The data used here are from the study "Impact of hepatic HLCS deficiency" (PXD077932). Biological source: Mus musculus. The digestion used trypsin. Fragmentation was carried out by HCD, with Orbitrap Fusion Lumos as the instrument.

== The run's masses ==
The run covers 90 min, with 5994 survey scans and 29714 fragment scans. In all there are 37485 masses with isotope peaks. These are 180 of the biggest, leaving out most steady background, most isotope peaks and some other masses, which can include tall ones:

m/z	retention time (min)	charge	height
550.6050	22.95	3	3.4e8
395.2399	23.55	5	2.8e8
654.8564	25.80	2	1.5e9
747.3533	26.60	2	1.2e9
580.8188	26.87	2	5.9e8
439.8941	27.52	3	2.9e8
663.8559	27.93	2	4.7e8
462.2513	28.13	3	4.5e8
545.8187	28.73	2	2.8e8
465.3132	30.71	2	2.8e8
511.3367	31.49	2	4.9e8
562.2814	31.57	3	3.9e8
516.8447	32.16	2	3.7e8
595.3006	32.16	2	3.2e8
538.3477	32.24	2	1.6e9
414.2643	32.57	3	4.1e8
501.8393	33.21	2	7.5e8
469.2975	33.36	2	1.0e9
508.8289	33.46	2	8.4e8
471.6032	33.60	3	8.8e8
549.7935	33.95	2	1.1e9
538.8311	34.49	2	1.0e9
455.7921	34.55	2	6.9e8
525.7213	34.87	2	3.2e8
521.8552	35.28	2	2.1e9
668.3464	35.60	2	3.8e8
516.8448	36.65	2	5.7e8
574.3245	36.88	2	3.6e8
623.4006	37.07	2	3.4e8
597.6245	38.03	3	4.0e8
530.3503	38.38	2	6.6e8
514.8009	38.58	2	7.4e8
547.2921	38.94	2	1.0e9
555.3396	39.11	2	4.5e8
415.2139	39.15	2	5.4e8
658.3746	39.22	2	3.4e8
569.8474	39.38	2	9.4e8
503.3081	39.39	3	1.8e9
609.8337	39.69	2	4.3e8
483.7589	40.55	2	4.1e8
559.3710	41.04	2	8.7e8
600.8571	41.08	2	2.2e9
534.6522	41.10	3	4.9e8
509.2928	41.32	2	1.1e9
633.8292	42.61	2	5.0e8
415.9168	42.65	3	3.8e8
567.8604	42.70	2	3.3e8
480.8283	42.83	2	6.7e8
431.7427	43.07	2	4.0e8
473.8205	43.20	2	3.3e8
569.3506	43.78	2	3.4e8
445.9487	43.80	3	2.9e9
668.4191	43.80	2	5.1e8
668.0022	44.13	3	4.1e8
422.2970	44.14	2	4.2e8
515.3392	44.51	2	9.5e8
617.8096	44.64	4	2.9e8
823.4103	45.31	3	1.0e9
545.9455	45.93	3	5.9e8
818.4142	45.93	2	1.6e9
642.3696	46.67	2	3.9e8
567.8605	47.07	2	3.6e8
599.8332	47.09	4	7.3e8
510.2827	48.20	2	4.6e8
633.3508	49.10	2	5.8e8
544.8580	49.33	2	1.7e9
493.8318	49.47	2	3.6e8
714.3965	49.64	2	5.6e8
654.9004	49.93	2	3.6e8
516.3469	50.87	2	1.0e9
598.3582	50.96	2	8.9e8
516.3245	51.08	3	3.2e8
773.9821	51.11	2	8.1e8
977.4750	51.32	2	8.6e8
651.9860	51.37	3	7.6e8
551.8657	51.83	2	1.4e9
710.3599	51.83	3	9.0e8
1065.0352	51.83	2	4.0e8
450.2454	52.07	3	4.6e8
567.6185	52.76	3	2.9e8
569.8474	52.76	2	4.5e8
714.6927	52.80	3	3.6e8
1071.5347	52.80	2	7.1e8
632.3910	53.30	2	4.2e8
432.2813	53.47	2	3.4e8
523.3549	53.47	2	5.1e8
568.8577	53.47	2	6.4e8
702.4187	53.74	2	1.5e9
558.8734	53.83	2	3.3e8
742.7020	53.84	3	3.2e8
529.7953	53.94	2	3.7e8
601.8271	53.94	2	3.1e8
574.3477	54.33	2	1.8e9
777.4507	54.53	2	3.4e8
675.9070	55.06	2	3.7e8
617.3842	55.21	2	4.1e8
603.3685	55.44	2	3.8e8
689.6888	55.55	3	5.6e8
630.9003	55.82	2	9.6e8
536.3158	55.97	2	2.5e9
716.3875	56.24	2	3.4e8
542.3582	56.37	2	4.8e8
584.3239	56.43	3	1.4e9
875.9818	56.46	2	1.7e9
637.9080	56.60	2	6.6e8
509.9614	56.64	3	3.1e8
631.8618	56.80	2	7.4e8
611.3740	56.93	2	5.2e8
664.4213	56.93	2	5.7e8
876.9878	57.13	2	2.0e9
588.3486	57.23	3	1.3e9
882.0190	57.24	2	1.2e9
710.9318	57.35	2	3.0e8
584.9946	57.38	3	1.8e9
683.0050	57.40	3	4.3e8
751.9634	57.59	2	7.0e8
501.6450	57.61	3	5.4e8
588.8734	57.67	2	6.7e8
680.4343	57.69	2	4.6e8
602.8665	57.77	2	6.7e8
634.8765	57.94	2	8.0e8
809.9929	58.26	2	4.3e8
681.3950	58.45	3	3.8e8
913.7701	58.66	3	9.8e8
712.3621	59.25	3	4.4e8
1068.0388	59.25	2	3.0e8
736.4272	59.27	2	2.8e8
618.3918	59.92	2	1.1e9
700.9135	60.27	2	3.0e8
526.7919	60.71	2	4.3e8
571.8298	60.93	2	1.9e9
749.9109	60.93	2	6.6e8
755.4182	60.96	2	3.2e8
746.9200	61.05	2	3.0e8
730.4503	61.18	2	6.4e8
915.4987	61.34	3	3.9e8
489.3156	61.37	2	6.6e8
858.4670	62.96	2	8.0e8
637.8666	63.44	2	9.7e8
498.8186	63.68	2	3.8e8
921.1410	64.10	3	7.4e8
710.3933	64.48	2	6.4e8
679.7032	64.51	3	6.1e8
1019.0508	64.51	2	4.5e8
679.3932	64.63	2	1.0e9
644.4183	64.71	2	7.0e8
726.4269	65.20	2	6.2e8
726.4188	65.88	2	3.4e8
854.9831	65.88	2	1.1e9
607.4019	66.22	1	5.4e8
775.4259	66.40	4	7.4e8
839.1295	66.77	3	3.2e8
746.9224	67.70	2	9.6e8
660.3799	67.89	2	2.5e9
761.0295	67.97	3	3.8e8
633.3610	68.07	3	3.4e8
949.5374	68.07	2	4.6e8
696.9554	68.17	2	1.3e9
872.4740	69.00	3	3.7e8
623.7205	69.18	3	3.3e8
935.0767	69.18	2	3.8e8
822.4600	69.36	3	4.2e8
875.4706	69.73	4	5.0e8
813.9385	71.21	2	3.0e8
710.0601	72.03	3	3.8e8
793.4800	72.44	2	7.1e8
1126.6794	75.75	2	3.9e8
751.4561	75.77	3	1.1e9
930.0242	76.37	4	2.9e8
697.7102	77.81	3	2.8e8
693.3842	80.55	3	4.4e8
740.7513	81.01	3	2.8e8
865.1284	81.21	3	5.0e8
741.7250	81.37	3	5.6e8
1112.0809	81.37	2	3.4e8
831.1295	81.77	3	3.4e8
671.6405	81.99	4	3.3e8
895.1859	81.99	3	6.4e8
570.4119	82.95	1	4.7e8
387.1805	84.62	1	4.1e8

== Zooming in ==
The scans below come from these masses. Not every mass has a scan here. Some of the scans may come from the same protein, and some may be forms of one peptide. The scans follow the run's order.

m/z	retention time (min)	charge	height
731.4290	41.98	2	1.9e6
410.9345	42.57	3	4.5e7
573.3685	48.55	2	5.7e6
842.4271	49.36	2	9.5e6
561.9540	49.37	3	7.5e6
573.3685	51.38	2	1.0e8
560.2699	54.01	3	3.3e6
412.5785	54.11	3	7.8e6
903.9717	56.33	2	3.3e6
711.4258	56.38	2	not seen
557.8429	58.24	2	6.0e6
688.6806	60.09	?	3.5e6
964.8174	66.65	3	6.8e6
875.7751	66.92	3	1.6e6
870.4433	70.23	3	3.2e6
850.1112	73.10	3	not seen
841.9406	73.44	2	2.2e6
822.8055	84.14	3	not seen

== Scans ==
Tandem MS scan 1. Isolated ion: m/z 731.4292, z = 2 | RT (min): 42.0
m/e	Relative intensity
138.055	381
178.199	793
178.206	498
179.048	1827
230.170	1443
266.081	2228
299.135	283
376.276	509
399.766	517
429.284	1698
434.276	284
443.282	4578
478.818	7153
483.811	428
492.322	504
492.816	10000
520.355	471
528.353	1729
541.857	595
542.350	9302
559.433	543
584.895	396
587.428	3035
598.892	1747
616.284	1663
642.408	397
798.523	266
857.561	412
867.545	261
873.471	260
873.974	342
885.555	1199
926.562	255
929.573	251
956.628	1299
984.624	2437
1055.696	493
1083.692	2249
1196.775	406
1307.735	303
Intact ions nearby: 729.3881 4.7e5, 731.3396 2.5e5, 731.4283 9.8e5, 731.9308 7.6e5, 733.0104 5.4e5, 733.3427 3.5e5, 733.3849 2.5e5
Peptide: [TMT6plex]-K[TMT6plex]PNSVVISC[Carbamidomethyl]
Confidence: almost certain, 99%
Also possible: none found
What each peak is: 179.05 y1+, 230.17 tag ion, 266.08 y2+, 299.14 internal PNS, 434.28 b4-H2O++, 443.28 b4++, 483.81 b5-H2O++, 492.82 b5++, 542.35 b6++, 559.43 a1+, 587.43 b1+, 598.89 b7++, 642.41 b8++, 798.52 b3+, 857.56 a4+, 867.55 b4-H2O+, 885.56 b4+, 956.63 a5+, 984.62 b5+, 1055.70 a6+, 1083.69 b6+, 1196.78 b7+

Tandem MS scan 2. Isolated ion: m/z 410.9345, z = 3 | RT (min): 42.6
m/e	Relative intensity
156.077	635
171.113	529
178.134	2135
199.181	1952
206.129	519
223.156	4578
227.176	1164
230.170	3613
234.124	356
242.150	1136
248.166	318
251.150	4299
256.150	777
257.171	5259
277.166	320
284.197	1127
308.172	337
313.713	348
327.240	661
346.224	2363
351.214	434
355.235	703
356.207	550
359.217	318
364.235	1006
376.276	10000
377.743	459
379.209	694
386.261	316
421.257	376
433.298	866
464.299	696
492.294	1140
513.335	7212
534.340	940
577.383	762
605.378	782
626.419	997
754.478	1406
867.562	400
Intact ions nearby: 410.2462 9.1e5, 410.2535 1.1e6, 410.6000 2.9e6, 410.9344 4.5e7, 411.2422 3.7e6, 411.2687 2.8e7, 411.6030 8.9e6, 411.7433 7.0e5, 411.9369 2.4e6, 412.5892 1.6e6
Peptide: HLLLGAIHK[TMT6plex]
Confidence: almost certain, 99%
Also possible: none found
What each peak is: 171.11 internal LG, 199.18 internal LL-CO, 223.16 a2+, 227.18 internal LL, 230.17 tag ion, 242.15 internal LGA, 251.15 b2+, 257.17 y2++, 284.20 internal LLG, 313.71 y3++, 346.22 b3-H2O+, 355.24 internal LLGA, 364.24 b3+, 376.28 y1+, 377.74 y5++, 379.21 internal GAIH, 513.34 y2+, 534.34 b5+, 577.38 a6+, 605.38 b6+, 626.42 y3+, 754.48 y5+, 867.56 y6+

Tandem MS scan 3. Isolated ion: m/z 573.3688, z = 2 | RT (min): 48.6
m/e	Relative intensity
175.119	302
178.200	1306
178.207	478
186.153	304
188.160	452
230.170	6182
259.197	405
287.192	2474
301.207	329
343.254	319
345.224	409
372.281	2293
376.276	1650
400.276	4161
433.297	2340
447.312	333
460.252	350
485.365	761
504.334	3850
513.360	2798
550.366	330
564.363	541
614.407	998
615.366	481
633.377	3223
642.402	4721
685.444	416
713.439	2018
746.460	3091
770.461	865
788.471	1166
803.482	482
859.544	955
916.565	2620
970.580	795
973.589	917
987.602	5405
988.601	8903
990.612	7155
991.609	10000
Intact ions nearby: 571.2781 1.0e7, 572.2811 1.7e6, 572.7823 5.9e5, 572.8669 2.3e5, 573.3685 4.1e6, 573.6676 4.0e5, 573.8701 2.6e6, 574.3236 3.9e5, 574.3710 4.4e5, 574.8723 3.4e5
Peptide: [TMT6plex]-GLLEAGK[TMT6plex]
Confidence: highly likely, 90%
Also possible: [TMT6plex]-GILEAGK[TMT6plex] [less likely, 10%]
Leucine and isoleucine cannot be told apart here.
What each peak is (first sequence): 230.17 tag ion, 259.20 a1+, 287.19 b1+, 372.28 a2+, 376.28 y1+, 400.28 b2+, 433.30 y2+, 485.37 a3+, 504.33 y3+, 513.36 b3+, 564.36 p-H2O++, 614.41 a4+, 615.37 y4-H2O+, 633.38 y4+, 642.40 b4+, 685.44 a5+, 713.44 b5+, 746.46 y5+, 770.46 b6+, 859.54 y6+

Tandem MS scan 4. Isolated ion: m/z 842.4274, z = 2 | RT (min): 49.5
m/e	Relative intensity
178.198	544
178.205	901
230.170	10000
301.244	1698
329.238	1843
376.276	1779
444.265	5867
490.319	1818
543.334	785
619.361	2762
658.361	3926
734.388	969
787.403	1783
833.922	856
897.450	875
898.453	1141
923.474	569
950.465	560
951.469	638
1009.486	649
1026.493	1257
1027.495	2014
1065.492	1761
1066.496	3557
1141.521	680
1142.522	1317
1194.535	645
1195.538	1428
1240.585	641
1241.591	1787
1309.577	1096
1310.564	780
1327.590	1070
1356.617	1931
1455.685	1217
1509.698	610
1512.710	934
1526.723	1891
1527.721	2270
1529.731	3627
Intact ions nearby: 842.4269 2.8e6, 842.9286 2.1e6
Peptide: [TMT6plex]-VDVDEYDENK[TMT6plex]
Confidence: almost certain, 99%
Also possible: none found
What each peak is: 230.17 tag ion, 301.24 a1+, 329.24 b1+, 376.28 y1+, 444.27 b2+, 490.32 y2+, 543.33 b3+, 619.36 y3+, 658.36 b4+, 734.39 y4+, 787.40 b5+, 833.92 p-NH3++, 897.45 y5+, 950.47 b6+, 951.47 b6+ 13C, 1026.49 y6+, 1065.49 b7+, 1141.52 y7+, 1194.54 b8+, 1240.59 y8+

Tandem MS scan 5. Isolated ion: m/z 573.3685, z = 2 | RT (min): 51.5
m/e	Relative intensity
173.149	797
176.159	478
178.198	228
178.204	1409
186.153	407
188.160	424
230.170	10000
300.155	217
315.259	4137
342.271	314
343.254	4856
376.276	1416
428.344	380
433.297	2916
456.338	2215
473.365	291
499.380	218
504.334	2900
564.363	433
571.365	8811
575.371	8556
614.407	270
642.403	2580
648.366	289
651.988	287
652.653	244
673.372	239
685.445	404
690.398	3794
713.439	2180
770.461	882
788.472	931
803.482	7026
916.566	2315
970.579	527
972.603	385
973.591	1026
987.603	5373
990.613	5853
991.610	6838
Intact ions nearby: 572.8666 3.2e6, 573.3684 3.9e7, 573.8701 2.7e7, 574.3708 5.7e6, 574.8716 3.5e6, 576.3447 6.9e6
Peptide: [TMT6plex]-ILDAAGK[TMT6plex]
Confidence: almost certain, 99%
Also possible: none found
What each peak is: 230.17 tag ion, 300.16 internal LDA, 315.26 a1+, 343.25 b1+, 376.28 y1+, 428.34 a2+, 433.30 y2+, 456.34 b2+, 504.33 y3+, 564.36 p-H2O++, 571.37 b3+, 575.37 y4+, 614.41 a4+, 642.40 b4+, 673.37 y5-NH3+, 685.45 a5+, 690.40 y5+, 713.44 b5+, 770.46 b6+, 803.48 y6+

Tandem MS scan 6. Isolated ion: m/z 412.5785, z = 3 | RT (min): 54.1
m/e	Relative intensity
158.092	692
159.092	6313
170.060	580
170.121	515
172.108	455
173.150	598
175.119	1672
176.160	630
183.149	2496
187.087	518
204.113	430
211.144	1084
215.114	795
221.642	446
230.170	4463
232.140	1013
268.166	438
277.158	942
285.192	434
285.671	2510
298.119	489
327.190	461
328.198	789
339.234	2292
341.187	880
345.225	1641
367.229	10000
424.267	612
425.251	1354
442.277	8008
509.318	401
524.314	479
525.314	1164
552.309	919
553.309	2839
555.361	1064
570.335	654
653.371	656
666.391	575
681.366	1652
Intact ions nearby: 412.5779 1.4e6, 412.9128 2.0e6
Peptide: [TMT6plex]-HWQIPLGR
Confidence: almost certain, 99%
Also possible: none found
What each peak is: 158.09 y1-NH3+, 159.09 Imm-W, 175.12 y1+, 183.15 internal IP-CO, 211.14 internal IP, 215.11 y2-NH3+, 221.64 y4++, 230.17 tag ion, 232.14 y2+, 268.17 internal PLG, 277.16 b2++, 328.20 y3-NH3+, 339.23 a1+, 341.19 b3++, 345.23 y3+, 367.23 b1+, 424.27 y4-H2O+, 425.25 y4-NH3+, 442.28 y4+, 525.31 a2+, 553.31 b2+, 555.36 y5+, 653.37 a3+, 666.39 y6-NH3+, 681.37 b3+

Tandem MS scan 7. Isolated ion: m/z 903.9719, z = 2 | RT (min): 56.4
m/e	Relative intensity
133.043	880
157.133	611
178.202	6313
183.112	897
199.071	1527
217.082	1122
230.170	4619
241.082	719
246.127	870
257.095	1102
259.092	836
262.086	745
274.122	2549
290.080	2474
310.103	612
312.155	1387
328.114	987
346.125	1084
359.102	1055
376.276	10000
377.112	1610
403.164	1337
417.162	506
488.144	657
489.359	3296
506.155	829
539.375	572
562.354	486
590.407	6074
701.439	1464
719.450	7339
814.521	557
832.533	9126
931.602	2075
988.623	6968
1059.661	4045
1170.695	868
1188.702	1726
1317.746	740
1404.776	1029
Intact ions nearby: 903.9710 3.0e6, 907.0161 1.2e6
Peptide: LC[Carbamidomethyl]ESEEAGVIETIK[TMT6plex]
Confidence: almost certain, 99%
Also possible: none found
What each peak is: 133.04 Imm-C(cam), 199.07 internal ES-H2O, 217.08 internal ES, 230.17 tag ion, 241.08 internal EE-H2O, 246.13 a2+, 259.09 internal EE, 262.09 internal C[Carbamidomethyl]E-CO, 274.12 b2+, 290.08 internal C[Carbamidomethyl]E, 328.11 internal ESE-H2O, 346.13 internal ESE, 359.10 internal C[Carbamidomethyl]ES-H2O, 376.28 y1+, 377.11 internal C[Carbamidomethyl]ES, 403.16 b3+, 417.16 internal SEEA, 489.36 y2+, 506.16 internal C[Carbamidomethyl]ESE, 590.41 y3+, 701.44 y4-H2O+, 719.45 y4+, 814.52 y5-H2O+, 832.53 y5+, 931.60 y6+, 988.62 y7+, 1059.66 y8+, 1170.70 y9-H2O+, 1188.70 y9+, 1317.75 y10+, 1404.78 y11+

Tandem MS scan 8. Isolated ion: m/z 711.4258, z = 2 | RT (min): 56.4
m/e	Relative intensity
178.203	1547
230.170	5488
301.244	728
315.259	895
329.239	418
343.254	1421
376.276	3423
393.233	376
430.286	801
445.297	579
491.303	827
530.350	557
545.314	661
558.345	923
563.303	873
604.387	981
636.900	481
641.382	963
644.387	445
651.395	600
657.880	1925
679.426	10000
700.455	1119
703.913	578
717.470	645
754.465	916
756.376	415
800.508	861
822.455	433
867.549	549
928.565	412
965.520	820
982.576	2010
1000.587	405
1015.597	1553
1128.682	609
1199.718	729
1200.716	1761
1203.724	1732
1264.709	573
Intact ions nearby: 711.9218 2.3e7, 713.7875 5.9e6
Peptide: [TMT6plex]-LSQM[Oxidation]ILDK[TMT6plex]
Confidence: almost certain, 99%
Also possible: none found
What each peak is: 230.17 tag ion, 315.26 a1+, 343.25 b1+, 376.28 y1+, 430.29 b2+, 491.30 y2+, 530.35 a3+, 558.35 b3+, 604.39 y3+, 641.38 b4-CH4SO+, 679.43 p-CH4SO++, 717.47 y4+, 754.47 b5-CH4SO+, 800.51 y5-CH4SO+, 867.55 b6-CH4SO+, 928.57 y6-CH4SO+, 982.58 b7-CH4SO+, 1015.60 y7-CH4SO+

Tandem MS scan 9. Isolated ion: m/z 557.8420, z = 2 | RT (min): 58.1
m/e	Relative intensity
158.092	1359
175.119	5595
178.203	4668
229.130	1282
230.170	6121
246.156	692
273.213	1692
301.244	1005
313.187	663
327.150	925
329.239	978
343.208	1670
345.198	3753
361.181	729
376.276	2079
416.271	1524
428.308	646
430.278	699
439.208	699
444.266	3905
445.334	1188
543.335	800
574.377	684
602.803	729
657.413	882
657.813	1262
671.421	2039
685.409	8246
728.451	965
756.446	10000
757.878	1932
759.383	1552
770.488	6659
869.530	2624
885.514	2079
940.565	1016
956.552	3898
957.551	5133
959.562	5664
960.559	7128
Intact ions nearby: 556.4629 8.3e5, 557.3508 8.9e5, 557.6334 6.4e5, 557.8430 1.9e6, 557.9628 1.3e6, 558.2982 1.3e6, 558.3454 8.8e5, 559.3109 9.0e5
Peptide: [TMT6plex]-DVLQALAR
Confidence: almost certain, 99%
Also possible: none found
What each peak is: 158.09 y1-NH3+, 175.12 y1+, 229.13 y2-NH3+, 230.17 tag ion, 246.16 y2+, 313.19 internal LQA, 345.20 b1+, 416.27 a2+, 430.28 y4+, 444.27 b2+, 657.41 a4+, 671.42 y6+, 685.41 b4+, 728.45 a5+, 756.45 b5+, 770.49 y7+, 869.53 b6+, 940.57 b7+

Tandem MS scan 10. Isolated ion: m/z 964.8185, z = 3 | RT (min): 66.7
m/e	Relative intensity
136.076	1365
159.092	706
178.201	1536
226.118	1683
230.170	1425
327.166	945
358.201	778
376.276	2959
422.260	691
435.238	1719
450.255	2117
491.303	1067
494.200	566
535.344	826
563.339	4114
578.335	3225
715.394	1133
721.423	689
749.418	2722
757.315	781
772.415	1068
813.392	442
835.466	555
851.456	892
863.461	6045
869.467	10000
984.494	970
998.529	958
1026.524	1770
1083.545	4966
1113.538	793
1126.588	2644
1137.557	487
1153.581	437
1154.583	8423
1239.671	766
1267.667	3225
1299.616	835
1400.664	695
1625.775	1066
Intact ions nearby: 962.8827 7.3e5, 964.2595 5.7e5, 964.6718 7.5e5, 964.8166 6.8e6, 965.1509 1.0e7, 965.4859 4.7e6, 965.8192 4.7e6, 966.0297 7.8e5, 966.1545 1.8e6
Peptide: [TMT6plex]-GYIWNYGAIPQTWEDPGHSDK[TMT6plex]
Confidence: almost certain, 99%
Also possible: none found
What each peak is: 136.08 Imm-Y, 159.09 Imm-W, 226.12 internal PQ, 230.17 tag ion, 327.17 internal PQT, 358.20 y4++, 376.28 y1+, 422.26 a2+, 435.24 y6++, 450.26 b2+, 491.30 y2+, 494.20 internal PGHSD, 535.34 a3+, 563.34 b3+, 578.34 y3+, 715.39 y4+, 721.42 a4+, 749.42 b4+, 757.32 internal PQTWED, 772.42 y5+, 813.39 y12++, 835.47 a5+, 851.46 y6-H2O+, 863.46 b5+, 869.47 y6+, 984.49 y7+, 998.53 a6+, 1026.52 b6+, 1083.55 b7+, 1113.54 y8+, 1126.59 a8+, 1137.56 b8-NH3+, 1154.58 b8+, 1239.67 a9+, 1267.67 b9+, 1299.62 y9+, 1400.66 y10+, 1625.78 y12+

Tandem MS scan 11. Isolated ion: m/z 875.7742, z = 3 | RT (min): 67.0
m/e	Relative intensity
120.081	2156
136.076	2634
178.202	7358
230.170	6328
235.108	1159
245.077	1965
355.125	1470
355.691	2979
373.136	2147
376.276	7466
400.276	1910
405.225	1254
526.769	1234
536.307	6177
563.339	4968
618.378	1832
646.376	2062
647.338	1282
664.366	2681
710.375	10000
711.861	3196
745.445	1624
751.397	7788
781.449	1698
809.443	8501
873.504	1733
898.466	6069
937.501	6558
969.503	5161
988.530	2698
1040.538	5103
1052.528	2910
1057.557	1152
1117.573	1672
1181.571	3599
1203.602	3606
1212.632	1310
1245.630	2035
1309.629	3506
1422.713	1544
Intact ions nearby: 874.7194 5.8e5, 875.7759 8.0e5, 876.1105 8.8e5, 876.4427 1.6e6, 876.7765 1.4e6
Peptide: [TMT6plex]-GLYM[Oxidation]VQDEQLYAAFSQC[Carbamidomethyl]K[TMT6plex]
Confidence: almost certain, 99%
Also possible: none found
What each peak is: 120.08 Imm-F, 136.08 Imm-Y, 230.17 tag ion, 235.11 internal YA, 245.08 internal DE, 355.13 internal QDE-H2O, 373.14 internal QDE, 376.28 y1+, 400.28 b2+, 536.31 y2+, 563.34 b3+, 646.38 b4-CH4SO+, 647.34 y3-NH3+, 664.37 y3+, 710.38 b4+, 745.45 b5-CH4SO+, 751.40 y4+, 781.45 a5+, 809.44 b5+, 873.50 b6-CH4SO+, 898.47 y5+, 937.50 b6+, 969.50 y6+, 988.53 b7-CH4SO+, 1040.54 y7+, 1052.53 b7+, 1117.57 b8-CH4SO+, 1181.57 b8+, 1203.60 y8+, 1245.63 b9-CH4SO+, 1309.63 b9+, 1422.71 b10+

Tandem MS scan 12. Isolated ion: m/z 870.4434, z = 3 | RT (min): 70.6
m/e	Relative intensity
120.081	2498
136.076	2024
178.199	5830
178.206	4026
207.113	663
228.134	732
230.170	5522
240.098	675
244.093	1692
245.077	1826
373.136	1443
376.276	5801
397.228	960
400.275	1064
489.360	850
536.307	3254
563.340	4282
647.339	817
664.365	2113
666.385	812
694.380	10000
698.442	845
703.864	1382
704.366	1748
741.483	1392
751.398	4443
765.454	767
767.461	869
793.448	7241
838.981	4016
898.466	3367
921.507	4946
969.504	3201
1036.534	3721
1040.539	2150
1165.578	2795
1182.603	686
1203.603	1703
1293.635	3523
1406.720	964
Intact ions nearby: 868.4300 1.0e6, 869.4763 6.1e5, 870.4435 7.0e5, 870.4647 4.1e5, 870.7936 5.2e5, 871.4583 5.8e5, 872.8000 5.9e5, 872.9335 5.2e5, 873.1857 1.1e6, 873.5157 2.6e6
Against scan 11, this peptide measures about 15.99 Da lighter. Recurring here: scan 11's y1+, y2+, y3+, y4+, y5+, y6+, y7+ and y8+. Moved by the same mass: scan 11's b4+ to 694.38, b5+ to 793.45, b6+ to 921.51, b7+ to 1036.53, b8+ to 1165.58.
Peptide: [TMT6plex]-GLYMVQDEQLYAAFSQC[Carbamidomethyl]K[TMT6plex]
Confidence: almost certain, 99%
Also possible: none found
What each peak is: 120.08 Imm-F, 136.08 Imm-Y, 228.13 internal VQ, 230.17 tag ion, 244.09 internal QD, 245.08 internal DE, 373.14 internal QDE, 376.28 y1+, 400.28 b2+, 536.31 y2+, 563.34 b3+, 647.34 y3-NH3+, 664.37 y3+, 666.39 a4+, 694.38 b4+, 751.40 y4+, 765.45 a5+, 793.45 b5+, 898.47 y5+, 921.51 b6+, 969.50 y6+, 1036.53 b7+, 1040.54 y7+, 1165.58 b8+, 1203.60 y8+, 1293.64 b9+, 1406.72 b10+

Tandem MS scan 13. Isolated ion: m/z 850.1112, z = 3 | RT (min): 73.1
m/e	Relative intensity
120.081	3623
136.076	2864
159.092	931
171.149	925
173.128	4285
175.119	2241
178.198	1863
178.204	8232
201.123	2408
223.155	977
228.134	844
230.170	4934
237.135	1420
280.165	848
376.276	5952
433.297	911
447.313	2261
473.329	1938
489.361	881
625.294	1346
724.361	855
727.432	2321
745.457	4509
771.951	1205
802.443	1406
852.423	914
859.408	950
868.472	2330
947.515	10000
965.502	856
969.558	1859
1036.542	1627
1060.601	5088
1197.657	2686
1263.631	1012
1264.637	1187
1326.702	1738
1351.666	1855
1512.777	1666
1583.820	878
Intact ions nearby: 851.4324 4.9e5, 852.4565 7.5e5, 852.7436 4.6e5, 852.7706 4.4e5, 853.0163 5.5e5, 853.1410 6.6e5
Peptide: TVESAHVQLAWEHISDLASSVLR
Confidence: almost certain, 99%
Also possible: none found
What each peak is: 159.09 Imm-W, 173.13 a2+, 175.12 y1+, 201.12 b2+, 228.13 internal VQ, 237.14 internal HV, 625.29 b6+, 724.36 b7+, 745.46 y7+, 852.42 b8+, 947.52 y9+, 965.50 b9+, 1036.54 b10+, 1060.60 y10+, 1197.66 y11+, 1326.70 y12+, 1351.67 b12+, 1512.78 y13+, 1583.82 y14+

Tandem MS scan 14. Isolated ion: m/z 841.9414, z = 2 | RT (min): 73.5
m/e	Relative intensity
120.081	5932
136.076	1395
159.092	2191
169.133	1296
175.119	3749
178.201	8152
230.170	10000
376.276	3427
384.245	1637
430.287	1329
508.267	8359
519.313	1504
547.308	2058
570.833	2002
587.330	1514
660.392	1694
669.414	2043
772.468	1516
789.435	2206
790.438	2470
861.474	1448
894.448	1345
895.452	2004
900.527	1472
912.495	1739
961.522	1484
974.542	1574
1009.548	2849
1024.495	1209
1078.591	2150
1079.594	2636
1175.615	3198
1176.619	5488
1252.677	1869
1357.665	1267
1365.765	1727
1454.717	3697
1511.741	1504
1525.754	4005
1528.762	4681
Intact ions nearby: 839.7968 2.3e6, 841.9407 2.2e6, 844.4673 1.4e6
Peptide: [TMT6plex]-PGYLEATVDWFR
Confidence: almost certain, 99%
Also possible: none found
What each peak is: 120.08 Imm-F, 136.08 Imm-Y, 159.09 Imm-W, 175.12 y1+, 230.17 tag ion, 384.25 b2+, 508.27 y3+, 519.31 a3+, 547.31 b3+, 660.39 b4+, 789.44 b5+, 894.45 y7+, 961.52 b7+, 1175.62 b9+

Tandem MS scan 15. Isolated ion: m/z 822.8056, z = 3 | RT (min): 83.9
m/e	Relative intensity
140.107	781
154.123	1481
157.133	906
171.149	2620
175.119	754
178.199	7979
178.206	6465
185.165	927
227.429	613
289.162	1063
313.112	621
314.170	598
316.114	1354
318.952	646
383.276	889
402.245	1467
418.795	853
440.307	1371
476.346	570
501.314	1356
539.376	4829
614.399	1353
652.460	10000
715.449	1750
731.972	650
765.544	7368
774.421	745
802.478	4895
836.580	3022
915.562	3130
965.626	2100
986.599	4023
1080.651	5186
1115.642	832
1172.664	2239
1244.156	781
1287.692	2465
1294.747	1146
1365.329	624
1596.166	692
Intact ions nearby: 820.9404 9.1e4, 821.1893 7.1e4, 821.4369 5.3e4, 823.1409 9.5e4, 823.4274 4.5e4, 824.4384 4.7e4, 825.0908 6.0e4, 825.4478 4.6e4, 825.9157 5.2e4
Peptide: no reliable match

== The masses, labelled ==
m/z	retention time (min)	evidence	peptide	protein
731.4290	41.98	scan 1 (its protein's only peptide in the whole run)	[TMT6plex]-K[TMT6plex]PNSVVISC[Carbamidomethyl]	Drg2 (rests on one peptide)
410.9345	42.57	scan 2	HLLLGAIHK[TMT6plex]	Ttc39c
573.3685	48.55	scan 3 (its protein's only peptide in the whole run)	[TMT6plex]-GLLEAGK[TMT6plex]	Cd1d1 (or a close relative) (rests on one peptide)
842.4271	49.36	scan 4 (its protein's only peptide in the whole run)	[TMT6plex]-VDVDEYDENK[TMT6plex]	Arpc5 (rests on one peptide)
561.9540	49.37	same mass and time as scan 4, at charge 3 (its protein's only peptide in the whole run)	[TMT6plex]-VDVDEYDENK[TMT6plex]	Arpc5 (rests on one peptide)
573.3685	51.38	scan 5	[TMT6plex]-ILDAAGK[TMT6plex]	Dpys
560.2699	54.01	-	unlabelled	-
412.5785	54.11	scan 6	[TMT6plex]-HWQIPLGR	Ddc
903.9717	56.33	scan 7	LC[Carbamidomethyl]ESEEAGVIETIK[TMT6plex]	Ttc39c
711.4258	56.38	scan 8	[TMT6plex]-LSQM[Oxidation]ILDK[TMT6plex]	Psmd11
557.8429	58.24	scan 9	[TMT6plex]-DVLQALAR	Reep6
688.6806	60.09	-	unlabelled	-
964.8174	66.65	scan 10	[TMT6plex]-GYIWNYGAIPQTWEDPGHSDK[TMT6plex]	Ppa1
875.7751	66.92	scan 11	[TMT6plex]-GLYM[Oxidation]VQDEQLYAAFSQC[Carbamidomethyl]K[TMT6plex]	Dpys
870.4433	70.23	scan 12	[TMT6plex]-GLYMVQDEQLYAAFSQC[Carbamidomethyl]K[TMT6plex]	Dpys
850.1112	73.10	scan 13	TVESAHVQLAWEHISDLASSVLR	Ddc
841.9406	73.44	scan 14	[TMT6plex]-PGYLEATVDWFR	Ppa1
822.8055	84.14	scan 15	unlabelled	-

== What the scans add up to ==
- Scans 2 and 7: 2 peptides of Tetratricopeptide repeat protein 39C (Ttc39c, Q8VE09). These scans cover residues 93-106 and 485-493 of its 580 residues.
- Scans 5, 11 and 12: 2 peptides of Dihydropyrimidinase (Dpys, Q9EQF5). These scans cover residues 51-57 and 166-183 of its 519 residues.
- Scans 6 and 13: 2 peptides of Aromatic-L-amino-acid decarboxylase (Ddc, O88533). These scans cover residues 348-355 and 454-476 of its 480 residues.
- Scans 10 and 14: 2 peptides of Inorganic pyrophosphatase (Ppa1, Q9D819). These scans cover residues 89-109 and 180-191 of its 289 residues.